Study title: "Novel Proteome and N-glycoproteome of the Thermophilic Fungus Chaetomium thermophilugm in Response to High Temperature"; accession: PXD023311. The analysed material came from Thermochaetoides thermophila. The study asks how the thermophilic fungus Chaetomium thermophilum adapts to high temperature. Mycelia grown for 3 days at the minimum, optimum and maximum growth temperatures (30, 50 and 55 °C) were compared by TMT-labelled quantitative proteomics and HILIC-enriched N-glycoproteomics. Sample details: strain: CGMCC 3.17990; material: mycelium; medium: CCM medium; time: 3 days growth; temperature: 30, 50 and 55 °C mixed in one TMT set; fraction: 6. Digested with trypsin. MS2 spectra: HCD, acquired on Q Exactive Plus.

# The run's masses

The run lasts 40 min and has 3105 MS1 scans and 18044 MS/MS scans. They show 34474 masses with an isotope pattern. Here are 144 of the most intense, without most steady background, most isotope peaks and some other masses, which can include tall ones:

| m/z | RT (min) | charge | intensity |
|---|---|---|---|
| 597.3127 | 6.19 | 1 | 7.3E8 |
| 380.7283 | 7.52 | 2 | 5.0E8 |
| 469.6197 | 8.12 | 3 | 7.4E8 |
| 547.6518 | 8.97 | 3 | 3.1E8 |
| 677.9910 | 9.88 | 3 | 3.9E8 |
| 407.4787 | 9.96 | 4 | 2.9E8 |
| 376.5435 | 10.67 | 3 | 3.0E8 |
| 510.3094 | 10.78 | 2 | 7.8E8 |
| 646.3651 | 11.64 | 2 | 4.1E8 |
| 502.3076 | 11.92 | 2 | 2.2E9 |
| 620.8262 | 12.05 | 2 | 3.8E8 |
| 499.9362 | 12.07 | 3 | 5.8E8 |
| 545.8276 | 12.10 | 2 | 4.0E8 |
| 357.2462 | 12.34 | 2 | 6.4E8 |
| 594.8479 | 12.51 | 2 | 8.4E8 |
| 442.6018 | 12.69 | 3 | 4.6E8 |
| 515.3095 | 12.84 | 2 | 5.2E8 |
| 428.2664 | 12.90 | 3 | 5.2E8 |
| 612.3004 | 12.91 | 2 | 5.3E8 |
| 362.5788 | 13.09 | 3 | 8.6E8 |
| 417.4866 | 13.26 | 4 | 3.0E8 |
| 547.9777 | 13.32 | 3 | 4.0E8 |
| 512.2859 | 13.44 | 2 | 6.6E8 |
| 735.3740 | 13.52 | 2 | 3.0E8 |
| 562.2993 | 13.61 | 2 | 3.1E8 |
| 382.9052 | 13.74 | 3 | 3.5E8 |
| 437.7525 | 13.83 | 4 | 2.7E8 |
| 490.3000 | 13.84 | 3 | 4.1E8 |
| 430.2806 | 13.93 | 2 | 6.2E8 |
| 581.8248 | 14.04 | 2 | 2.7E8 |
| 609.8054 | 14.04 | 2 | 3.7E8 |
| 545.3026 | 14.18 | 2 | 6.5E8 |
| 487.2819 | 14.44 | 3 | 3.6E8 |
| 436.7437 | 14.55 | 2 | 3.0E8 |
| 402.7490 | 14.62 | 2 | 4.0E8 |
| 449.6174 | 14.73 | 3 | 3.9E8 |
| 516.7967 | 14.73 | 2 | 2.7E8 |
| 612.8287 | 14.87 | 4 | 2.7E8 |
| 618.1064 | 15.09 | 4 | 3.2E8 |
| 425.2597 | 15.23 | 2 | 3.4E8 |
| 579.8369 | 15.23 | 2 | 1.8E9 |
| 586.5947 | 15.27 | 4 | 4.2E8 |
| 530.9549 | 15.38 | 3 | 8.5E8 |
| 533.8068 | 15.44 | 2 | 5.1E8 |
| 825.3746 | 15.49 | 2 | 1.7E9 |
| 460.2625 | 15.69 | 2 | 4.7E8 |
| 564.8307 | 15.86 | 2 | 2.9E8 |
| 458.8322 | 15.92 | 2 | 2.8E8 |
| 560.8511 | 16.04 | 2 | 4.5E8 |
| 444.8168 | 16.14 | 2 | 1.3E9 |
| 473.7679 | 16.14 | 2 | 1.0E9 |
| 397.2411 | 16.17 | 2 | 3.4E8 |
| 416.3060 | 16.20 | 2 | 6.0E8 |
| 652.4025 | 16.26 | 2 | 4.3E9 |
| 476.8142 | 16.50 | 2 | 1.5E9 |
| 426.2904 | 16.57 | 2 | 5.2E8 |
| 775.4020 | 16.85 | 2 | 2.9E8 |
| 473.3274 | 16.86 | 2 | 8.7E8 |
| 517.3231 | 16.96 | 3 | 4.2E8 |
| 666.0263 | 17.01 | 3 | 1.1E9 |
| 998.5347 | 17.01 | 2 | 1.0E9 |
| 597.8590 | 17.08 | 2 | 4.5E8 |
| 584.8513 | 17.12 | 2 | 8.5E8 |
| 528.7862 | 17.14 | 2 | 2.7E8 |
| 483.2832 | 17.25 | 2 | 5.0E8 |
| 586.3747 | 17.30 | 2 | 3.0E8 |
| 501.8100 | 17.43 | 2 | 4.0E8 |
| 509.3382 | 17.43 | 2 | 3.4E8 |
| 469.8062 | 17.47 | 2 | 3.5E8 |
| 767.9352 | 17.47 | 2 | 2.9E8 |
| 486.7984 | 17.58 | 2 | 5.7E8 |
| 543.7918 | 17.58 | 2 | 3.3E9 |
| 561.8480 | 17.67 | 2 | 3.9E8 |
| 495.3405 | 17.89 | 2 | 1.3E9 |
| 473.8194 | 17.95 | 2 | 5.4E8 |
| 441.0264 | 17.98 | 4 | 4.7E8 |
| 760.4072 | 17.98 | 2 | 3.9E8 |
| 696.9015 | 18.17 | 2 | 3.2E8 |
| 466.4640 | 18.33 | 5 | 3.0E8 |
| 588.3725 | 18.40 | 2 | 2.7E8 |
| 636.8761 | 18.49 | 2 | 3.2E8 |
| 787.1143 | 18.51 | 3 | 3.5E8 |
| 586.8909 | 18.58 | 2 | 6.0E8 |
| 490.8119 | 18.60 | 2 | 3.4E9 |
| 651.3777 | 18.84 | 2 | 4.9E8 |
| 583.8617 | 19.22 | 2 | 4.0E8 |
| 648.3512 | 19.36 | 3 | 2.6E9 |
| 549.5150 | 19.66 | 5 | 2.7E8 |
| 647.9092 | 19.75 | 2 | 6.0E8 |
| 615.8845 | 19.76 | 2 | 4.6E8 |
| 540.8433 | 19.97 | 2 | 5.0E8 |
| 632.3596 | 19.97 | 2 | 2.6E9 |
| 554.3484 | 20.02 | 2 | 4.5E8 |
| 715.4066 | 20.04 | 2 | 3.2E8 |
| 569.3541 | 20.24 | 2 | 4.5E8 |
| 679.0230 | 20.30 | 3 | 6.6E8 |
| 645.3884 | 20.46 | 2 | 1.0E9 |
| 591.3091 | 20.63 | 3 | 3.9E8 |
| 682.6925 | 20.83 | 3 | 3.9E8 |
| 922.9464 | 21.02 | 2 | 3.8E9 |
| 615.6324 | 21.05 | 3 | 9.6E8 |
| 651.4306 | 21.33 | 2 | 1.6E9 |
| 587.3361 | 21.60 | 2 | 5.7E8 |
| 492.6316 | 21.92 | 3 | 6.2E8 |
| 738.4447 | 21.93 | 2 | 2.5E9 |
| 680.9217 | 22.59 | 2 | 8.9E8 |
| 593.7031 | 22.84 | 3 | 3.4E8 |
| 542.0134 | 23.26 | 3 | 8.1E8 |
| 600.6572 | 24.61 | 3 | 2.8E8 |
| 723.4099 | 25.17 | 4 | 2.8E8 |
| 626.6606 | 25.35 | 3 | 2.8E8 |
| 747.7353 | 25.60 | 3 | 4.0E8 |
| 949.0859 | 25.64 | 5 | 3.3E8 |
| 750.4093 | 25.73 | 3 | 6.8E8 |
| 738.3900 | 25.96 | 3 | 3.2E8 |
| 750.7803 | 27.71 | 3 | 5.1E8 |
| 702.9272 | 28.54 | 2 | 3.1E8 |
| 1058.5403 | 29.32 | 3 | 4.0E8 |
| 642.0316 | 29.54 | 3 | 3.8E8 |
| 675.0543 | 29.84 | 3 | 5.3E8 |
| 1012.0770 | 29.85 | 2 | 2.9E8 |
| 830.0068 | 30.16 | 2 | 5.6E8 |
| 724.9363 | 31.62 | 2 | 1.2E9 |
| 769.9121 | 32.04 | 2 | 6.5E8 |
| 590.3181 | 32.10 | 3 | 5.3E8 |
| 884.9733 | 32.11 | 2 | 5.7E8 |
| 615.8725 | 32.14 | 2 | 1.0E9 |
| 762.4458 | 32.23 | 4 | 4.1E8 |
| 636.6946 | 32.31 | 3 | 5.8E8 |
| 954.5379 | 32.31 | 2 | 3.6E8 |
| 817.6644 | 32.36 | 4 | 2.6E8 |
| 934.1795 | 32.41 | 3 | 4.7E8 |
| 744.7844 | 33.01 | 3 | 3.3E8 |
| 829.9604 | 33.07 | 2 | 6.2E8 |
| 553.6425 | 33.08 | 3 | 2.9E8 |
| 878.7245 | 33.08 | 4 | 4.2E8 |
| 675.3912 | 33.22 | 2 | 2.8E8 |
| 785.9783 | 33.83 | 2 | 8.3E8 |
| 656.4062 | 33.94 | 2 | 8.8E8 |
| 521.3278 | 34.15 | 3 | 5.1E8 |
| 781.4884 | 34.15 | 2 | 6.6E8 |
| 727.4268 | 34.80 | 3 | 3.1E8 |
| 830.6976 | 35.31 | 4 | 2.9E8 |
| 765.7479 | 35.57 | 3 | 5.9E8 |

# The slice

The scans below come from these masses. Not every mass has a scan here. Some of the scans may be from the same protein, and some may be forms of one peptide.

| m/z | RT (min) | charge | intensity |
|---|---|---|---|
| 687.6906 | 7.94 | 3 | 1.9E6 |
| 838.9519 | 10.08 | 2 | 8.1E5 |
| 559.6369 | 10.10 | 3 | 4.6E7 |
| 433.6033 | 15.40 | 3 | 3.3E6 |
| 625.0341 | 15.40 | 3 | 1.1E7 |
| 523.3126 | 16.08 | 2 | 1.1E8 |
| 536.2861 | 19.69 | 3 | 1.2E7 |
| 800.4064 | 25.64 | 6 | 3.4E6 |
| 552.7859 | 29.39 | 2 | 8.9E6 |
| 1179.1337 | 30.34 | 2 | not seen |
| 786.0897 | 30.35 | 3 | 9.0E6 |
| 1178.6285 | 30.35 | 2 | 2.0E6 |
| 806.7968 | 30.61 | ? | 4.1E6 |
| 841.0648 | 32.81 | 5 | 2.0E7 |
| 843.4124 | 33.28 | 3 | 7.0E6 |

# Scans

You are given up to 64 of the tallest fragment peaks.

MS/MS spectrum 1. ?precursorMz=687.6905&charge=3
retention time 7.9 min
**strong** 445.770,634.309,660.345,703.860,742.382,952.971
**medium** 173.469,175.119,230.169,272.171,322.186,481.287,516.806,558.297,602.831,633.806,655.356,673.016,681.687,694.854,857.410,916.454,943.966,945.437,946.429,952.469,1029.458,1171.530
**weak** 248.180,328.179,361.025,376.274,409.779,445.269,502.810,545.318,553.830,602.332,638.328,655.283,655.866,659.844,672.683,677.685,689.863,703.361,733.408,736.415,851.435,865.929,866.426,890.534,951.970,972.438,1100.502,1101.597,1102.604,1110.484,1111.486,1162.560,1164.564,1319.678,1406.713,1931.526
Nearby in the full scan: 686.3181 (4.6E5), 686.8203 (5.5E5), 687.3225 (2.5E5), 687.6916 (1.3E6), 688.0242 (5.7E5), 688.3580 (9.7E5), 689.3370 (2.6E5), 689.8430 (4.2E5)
Labelled peaks: 175.12 [y1], 558.30 [y5], 655.36 [y6], 328.18 [y6++], 742.38 [y7], 857.41 [y8], 972.44 [y9], 1029.46 [y10], 1100.50 [y11], 1171.53 [y12], 865.93 [y15++], 890.53 [b4], 445.77 [b4++], 481.29 [b5++], 516.81 [b6++], 545.32 [b7++], 602.83 [b8++], 1319.68 [b9], 660.35 [b9++], 1406.71 [b10], 703.86 [b10++], 851.44 [b13++], 638.33 [y6-NH3], 694.85 [b10-H2O++], 681.69 [precursor-H2O+++], 230.17 [tag ion], 866.43 [y15++ 13C]
Plausible peptides:
  (tmt)-TK(tmt)SDAAGDDSPPTGQR, 0.99
From: Mitochondrial import inner membrane translocase subunit TIM50 (CTHT_0063440, G0SEE3, Chaetomium thermophilum)

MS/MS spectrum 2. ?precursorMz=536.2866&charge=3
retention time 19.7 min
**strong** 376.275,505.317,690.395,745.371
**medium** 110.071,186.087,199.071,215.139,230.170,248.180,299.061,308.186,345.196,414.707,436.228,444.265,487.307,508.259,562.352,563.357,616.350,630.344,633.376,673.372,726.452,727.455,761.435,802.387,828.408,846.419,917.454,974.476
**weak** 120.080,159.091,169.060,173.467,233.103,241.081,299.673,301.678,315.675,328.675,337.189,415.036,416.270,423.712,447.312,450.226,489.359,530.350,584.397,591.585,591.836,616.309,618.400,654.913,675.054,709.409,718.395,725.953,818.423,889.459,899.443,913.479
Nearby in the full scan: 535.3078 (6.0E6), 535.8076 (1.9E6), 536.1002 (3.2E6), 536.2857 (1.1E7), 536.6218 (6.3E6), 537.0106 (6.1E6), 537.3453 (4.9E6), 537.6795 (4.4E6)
Labelled peaks: no ion series assigned
Plausible peptides: no confident match

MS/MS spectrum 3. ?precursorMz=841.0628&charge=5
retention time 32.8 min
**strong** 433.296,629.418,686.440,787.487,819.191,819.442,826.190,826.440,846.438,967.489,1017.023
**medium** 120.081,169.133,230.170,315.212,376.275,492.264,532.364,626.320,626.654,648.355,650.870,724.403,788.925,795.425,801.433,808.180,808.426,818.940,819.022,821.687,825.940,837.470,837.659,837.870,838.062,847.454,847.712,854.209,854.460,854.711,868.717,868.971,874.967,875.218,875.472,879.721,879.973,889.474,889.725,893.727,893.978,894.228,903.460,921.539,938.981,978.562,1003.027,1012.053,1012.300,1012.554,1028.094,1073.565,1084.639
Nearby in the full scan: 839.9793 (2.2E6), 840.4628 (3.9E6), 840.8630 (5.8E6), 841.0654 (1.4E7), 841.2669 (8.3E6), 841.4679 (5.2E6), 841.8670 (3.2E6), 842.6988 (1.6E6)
Labelled peaks: no ion series assigned
Plausible peptides: unknown

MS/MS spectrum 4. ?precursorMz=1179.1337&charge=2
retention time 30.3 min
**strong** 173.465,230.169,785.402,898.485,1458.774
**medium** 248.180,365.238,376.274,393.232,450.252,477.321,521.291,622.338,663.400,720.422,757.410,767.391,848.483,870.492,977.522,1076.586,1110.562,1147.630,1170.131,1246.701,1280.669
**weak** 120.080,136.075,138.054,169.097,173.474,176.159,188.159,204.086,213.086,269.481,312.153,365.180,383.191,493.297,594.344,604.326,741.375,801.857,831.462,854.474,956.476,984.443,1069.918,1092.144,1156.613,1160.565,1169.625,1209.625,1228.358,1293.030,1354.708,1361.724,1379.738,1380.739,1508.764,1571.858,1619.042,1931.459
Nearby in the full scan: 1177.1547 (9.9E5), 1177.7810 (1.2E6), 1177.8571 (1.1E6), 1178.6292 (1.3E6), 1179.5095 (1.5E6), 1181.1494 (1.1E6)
Labelled peaks: 376.27 [y1], 477.32 [y2], 663.40 [y3], 720.42 [y4], 848.48 [y5], 977.52 [y6], 1076.59 [y7], 1147.63 [y8], 1246.70 [y9], 1361.72 [y10], 1458.77 [y11], 1571.86 [y12], 393.23 [b1], 450.25 [b2], 521.29 [b3], 622.34 [b4], 785.40 [b5], 898.49 [b6], 1110.56 [b8], 1209.63 [b9], 1280.67 [b10], 1379.74 [b11], 604.33 [b4-H2O], 767.39 [b5-H2O], 365.24 [a1], 493.30 [a3], 594.34 [a4], 757.41 [a5], 870.49 [a6], 1169.63 [precursor-H2O++], 213.09 [PD internal], 312.15 [PDV internal], 383.19 [PDVA internal], 136.08 [Y immonium], 230.17 [tag ion], 1170.13 [precursor-H2O++ 13C], 1380.74 [b11 13C]
Plausible peptides:
  (tmt)-YGATYLPDVAVEQGWTK(tmt) picked at isotope +1, 0.99
From: AMMECR1 domain-containing protein (CTHT_0017190, G0S2G9, Chaetomium thermophilum)

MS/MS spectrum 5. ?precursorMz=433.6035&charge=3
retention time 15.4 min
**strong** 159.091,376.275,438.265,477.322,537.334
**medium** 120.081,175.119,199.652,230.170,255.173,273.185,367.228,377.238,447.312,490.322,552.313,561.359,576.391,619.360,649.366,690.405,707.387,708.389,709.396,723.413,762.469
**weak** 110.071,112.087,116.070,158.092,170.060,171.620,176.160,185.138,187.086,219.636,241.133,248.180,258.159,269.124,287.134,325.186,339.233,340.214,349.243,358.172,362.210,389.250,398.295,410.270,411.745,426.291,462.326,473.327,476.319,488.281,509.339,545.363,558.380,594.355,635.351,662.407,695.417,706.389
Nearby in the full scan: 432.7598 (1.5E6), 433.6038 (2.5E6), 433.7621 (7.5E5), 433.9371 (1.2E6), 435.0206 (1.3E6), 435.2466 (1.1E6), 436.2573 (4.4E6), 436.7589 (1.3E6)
Labelled peaks: 376.28 [y1], 477.32 [y2], 576.39 [y3], 762.47 [y4], 367.23 [b1], 438.27 [b2], 219.64 [b2++], 537.33 [b3], 723.41 [b4], 362.21 [b4++], 411.75 [b5++], 558.38 [y3-H2O], 339.23 [a1], 410.27 [a2], 509.34 [a3], 695.42 [a4], 110.07 [H immonium], 159.09 [W immonium], 230.17 [tag ion]
Plausible peptides:
  (tmt)-HAVWVTK(tmt), 0.99
From: Amine oxidase (CTHT_0044710, G0S964, Chaetomium thermophilum)

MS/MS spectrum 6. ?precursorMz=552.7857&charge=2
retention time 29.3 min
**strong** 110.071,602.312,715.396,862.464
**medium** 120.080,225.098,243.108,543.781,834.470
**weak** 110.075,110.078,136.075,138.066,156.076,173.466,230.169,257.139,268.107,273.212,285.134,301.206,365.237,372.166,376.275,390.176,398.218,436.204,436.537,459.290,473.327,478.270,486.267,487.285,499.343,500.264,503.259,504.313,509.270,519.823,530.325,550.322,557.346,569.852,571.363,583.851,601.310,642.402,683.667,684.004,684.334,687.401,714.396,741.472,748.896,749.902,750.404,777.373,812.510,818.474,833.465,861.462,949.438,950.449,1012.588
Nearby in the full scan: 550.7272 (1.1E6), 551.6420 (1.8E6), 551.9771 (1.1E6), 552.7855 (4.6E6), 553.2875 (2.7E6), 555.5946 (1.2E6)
Labelled peaks: 243.11 [y2], 390.18 [y3], 503.26 [y4], 301.21 [b1], 487.29 [b2], 602.31 [b3], 715.40 [b4], 862.46 [b5], 500.26 [b6++], 225.10 [y2-H2O], 372.17 [y3-H2O], 273.21 [a1], 459.29 [a2], 687.40 [a4], 834.47 [a5], 543.78 [precursor-H2O++], 257.14 [FH-CO internal], 285.13 [FH internal], 398.22 [LFH internal], 110.07 [H immonium], 120.08 [F immonium], 230.17 [tag ion]
Plausible peptides:
  (tmt)-AWDLFHS, 0.99
From: Uncharacterized protein (CTHT_0023170, G0S4Q6, Chaetomium thermophilum)

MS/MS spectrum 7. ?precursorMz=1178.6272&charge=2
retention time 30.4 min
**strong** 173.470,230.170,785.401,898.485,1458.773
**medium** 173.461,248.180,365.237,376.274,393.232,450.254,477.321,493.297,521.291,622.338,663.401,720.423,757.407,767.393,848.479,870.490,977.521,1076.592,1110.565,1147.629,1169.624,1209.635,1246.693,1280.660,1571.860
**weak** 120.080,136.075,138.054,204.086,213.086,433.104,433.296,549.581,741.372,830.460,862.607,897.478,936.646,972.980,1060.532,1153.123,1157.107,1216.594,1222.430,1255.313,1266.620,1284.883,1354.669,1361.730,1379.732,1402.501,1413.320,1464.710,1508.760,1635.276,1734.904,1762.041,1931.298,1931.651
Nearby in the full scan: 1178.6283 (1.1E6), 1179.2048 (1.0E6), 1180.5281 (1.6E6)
Labelled peaks: 376.27 [y1], 477.32 [y2], 663.40 [y3], 720.42 [y4], 848.48 [y5], 977.52 [y6], 1076.59 [y7], 1147.63 [y8], 1246.69 [y9], 1361.73 [y10], 1458.77 [y11], 1571.86 [y12], 393.23 [b1], 450.25 [b2], 521.29 [b3], 622.34 [b4], 785.40 [b5], 898.49 [b6], 1110.57 [b8], 1209.64 [b9], 1280.66 [b10], 1379.73 [b11], 767.39 [b5-H2O], 365.24 [a1], 493.30 [a3], 757.41 [a5], 870.49 [a6], 1169.62 [precursor-H2O++], 213.09 [PD internal], 136.08 [Y immonium], 230.17 [tag ion]
Plausible peptides:
  (tmt)-YGATYLPDVAVEQGWTK(tmt), 0.99
From: AMMECR1 domain-containing protein (CTHT_0017190, G0S2G9, Chaetomium thermophilum)

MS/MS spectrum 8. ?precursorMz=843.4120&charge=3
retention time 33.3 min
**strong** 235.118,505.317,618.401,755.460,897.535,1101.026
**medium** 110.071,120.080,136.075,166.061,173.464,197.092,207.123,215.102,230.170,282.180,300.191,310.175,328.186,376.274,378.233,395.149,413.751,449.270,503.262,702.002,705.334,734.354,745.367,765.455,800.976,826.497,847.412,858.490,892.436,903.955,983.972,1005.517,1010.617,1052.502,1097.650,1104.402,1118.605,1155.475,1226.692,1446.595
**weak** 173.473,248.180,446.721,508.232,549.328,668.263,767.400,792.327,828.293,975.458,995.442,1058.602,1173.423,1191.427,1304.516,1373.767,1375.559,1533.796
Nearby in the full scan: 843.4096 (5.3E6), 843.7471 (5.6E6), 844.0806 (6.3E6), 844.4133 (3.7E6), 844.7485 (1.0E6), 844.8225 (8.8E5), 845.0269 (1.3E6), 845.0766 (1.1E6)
Labelled peaks: 376.27 [y1], 505.32 [y2], 618.40 [y3], 755.46 [y4], 378.23 [y4++], 826.50 [y5], 413.75 [y5++], 897.54 [y6], 449.27 [y6++], 1010.62 [y7], 1097.65 [y8], 549.33 [y8++], 1226.69 [y9], 1373.77 [y10], 1533.80 [y11], 767.40 [y11++], 847.41 [y12++], 903.96 [y13++], 983.97 [y14++], 1052.50 [y15++], 1101.03 [y16++], 734.35 [y16+++], 215.10 [b2], 328.19 [b3], 995.44 [b8], 1155.48 [b9], 975.46 [y14-NH3++], 197.09 [b2-H2O], 310.18 [b3-H2O], 300.19 [a3], 207.12 [PH-CO internal], 235.12 [PH internal], 395.15 [PHC(cam) internal], 508.23 [IPHC(cam) internal], 668.26 [PHC(cam)LC(cam) internal], 828.29 [PHC(cam)LC(cam)C(cam) internal], 110.07 [H immonium], 120.08 [F immonium], 230.17 [tag ion]
Plausible peptides:
  (ac)-ATIPHC(cam)LC(cam)C(cam)FESLAAHLEK(tmt), 0.99
From: AMMECR1 domain-containing protein (CTHT_0017190, G0S2G9, Chaetomium thermophilum)

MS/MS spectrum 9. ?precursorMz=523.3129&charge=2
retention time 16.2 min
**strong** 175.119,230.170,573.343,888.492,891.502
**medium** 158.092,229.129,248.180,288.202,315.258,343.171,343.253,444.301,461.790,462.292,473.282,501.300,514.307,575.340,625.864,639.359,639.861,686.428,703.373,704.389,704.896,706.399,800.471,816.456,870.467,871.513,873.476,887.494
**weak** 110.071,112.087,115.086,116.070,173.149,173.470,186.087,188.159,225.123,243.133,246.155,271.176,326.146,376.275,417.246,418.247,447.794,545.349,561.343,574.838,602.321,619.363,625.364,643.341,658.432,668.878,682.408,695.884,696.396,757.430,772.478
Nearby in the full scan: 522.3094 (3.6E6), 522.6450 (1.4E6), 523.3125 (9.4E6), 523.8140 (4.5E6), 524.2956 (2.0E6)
Labelled peaks: 175.12 [y1], 246.16 [y2], 473.28 [y4], 602.32 [y5], 703.37 [y6], 343.25 [b1], 444.30 [b2], 573.34 [b3], 686.43 [b4], 800.47 [b5], 871.51 [b6], 158.09 [y1-NH3], 229.13 [y2-NH3], 343.17 [y3-NH3], 315.26 [a1], 545.35 [a3], 658.43 [a4], 772.48 [a5], 514.31 [precursor-H2O++], 112.09 [R-NH3 immonium], 230.17 [tag ion]
Plausible peptides:
  (tmt)-LTELNAR, 0.99
From: Guanine nucleotide-binding protein subunit gamma (CTHT_0069370, G0SHB0, Chaetomium thermophilum)

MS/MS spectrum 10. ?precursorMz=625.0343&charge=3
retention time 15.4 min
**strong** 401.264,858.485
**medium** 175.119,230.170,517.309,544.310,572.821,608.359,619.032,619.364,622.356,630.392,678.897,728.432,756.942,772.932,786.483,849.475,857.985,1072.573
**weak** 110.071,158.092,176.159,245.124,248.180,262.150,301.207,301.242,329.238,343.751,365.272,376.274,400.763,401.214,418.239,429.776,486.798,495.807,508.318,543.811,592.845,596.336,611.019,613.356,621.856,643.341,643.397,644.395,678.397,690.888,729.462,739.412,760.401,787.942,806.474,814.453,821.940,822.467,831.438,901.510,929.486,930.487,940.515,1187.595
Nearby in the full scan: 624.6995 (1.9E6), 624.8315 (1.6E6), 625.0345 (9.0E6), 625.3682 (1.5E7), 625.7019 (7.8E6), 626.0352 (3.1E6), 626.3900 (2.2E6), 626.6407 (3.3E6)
Labelled peaks: 175.12 [y1], 262.15 [y2], 418.24 [y4], 517.31 [y5], 630.39 [y6], 729.46 [y7], 786.48 [y8], 901.51 [y9], 1072.57 [y11], 1187.60 [y12], 772.93 [y13++], 329.24 [b1], 343.75 [b2++], 401.26 [b3++], 429.78 [b4++], 486.80 [b5++], 544.31 [b6++], 572.82 [b7++], 622.36 [b8++], 678.90 [b9++], 728.43 [b10++], 756.94 [b11++], 806.47 [b12++], 158.09 [y1-NH3], 245.12 [y2-NH3], 401.21 [y4-NH3], 301.24 [a1], 619.03 [precursor-H2O+++], 619.36 [precursor-NH3+++], 230.17 [tag ion]
Plausible peptides:
  (tmt)-VK(tmt)DGNDGVIVGVSR, 0.99
From: NADP-dependent oxidoreductase domain-containing protein (CTHT_0042070, G0SAF3, Chaetomium thermophilum)

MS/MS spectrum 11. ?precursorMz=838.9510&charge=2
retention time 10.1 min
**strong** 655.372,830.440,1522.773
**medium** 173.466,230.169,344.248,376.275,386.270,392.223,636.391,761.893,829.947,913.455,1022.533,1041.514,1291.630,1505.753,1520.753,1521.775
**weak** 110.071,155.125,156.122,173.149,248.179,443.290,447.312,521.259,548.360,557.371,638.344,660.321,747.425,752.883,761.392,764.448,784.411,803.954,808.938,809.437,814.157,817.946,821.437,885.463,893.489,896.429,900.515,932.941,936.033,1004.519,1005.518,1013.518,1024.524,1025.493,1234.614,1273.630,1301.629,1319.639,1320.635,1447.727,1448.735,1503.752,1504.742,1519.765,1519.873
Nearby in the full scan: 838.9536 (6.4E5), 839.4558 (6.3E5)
Labelled peaks: 376.28 [y1], 636.39 [y3], 764.45 [y4], 893.49 [y5], 1022.53 [y6], 1234.61 [y8], 1291.63 [y9], 386.27 [b1], 443.29 [b2], 655.37 [b4], 784.41 [b5], 913.46 [b6], 1041.51 [b7], 521.26 [b7++], 1301.63 [b9], 747.43 [y4-NH3], 1004.52 [y6-H2O], 1273.63 [y9-H2O], 638.34 [b4-NH3], 896.43 [b6-NH3], 885.46 [a6], 1013.52 [a7], 829.95 [precursor-H2O++], 830.44 [precursor-NH3++], 230.17 [tag ion], 1005.52 [y6-H2O 13C]
Plausible peptides:
  (tmt)-RGPDEEQPYK(tmt), 0.99
From: Uncharacterized protein (CTHT_0026990, G0S6V3, Chaetomium thermophilum)

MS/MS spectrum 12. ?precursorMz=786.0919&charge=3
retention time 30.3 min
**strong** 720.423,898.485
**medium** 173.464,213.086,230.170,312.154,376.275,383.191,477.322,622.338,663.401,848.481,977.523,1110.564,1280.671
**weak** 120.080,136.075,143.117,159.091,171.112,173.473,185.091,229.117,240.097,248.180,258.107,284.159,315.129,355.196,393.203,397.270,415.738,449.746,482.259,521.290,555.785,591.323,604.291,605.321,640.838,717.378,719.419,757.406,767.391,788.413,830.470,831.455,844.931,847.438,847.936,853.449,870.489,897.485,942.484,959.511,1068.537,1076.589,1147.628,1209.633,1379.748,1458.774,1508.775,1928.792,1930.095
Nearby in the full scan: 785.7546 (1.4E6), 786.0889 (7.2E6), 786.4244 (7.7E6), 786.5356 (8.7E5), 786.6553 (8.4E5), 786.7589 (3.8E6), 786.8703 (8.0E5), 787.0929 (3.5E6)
Same neutral mass as scan 7, in a different charge state and at about the same time. The peaks in common include that scan's y2, y3, y4, y5, y6, y7, y8 and y11.
Labelled peaks: 376.28 [y1], 477.32 [y2], 663.40 [y3], 720.42 [y4], 848.48 [y5], 977.52 [y6], 1076.59 [y7], 1147.63 [y8], 1458.77 [y11], 521.29 [b3], 622.34 [b4], 898.49 [b6], 1110.56 [b8], 1209.63 [b9], 1280.67 [b10], 1379.75 [b11], 1508.78 [b12], 830.47 [y5-H2O], 831.46 [y5-NH3], 415.74 [y5-H2O++], 959.51 [y6-H2O], 767.39 [b5-H2O], 870.49 [a6], 143.12 [VA-CO internal], 171.11 [VA internal], 185.09 [PD-CO internal], 213.09 [PD internal], 229.12 [VE internal], 240.10 [EQ-H2O internal], 258.11 [EQ internal], 312.15 [PDV internal], 315.13 [EQG internal], 383.19 [PDVA internal], 482.26 [PDVAV internal], 136.08 [Y immonium], 159.09 [W immonium], 230.17 [tag ion]
Plausible peptides:
  (tmt)-YGATYLPDVAVEQGWTK(tmt), 0.99
From: AMMECR1 domain-containing protein (CTHT_0017190, G0S2G9, Chaetomium thermophilum)

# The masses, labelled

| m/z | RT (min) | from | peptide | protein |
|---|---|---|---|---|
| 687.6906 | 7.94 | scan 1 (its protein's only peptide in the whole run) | (tmt)-TK(tmt)SDAAGDDSPPTGQR | Mitochondrial import inner membrane translocase subunit TIM50 (G0SEE3) (rests on one peptide) |
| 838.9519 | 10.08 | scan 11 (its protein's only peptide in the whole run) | (tmt)-RGPDEEQPYK(tmt) | Uncharacterized protein (G0S6V3) (rests on one peptide) |
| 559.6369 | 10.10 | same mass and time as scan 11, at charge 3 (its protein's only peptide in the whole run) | (tmt)-RGPDEEQPYK(tmt) | Uncharacterized protein (G0S6V3) (rests on one peptide) |
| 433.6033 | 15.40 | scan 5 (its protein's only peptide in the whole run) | (tmt)-HAVWVTK(tmt) | Amine oxidase (G0S964) (rests on one peptide) |
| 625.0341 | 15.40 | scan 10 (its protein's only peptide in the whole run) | (tmt)-VK(tmt)DGNDGVIVGVSR | NADP-dependent oxidoreductase domain-containing protein (G0SAF3) (rests on one peptide) |
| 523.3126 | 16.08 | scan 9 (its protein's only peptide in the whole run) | (tmt)-LTELNAR | Guanine nucleotide-binding protein subunit gamma (G0SHB0) (rests on one peptide) |
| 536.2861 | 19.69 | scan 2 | unlabelled | - |
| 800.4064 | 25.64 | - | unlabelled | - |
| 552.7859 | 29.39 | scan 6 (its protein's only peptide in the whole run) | (tmt)-AWDLFHS | Uncharacterized protein (G0S4Q6) (rests on one peptide) |
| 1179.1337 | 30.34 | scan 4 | (tmt)-YGATYLPDVAVEQGWTK(tmt) picked at isotope +1 | AMMECR1 domain-containing protein (G0S2G9) |
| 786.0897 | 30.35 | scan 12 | (tmt)-YGATYLPDVAVEQGWTK(tmt) | AMMECR1 domain-containing protein (G0S2G9) |
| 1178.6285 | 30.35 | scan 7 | (tmt)-YGATYLPDVAVEQGWTK(tmt) | AMMECR1 domain-containing protein (G0S2G9) |
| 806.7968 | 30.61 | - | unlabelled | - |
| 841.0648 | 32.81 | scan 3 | unlabelled | - |
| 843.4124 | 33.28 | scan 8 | (ac)-ATIPHC(cam)LC(cam)C(cam)FESLAAHLEK(tmt) | AMMECR1 domain-containing protein (G0S2G9) |

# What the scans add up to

- Scans 4, 7, 8 and 12: 2 peptides of AMMECR1 domain-containing protein (CTHT_0017190, G0S2G9, Chaetomium thermophilum). These scans cover residues 2-20 and 204-220 of its 275 residues.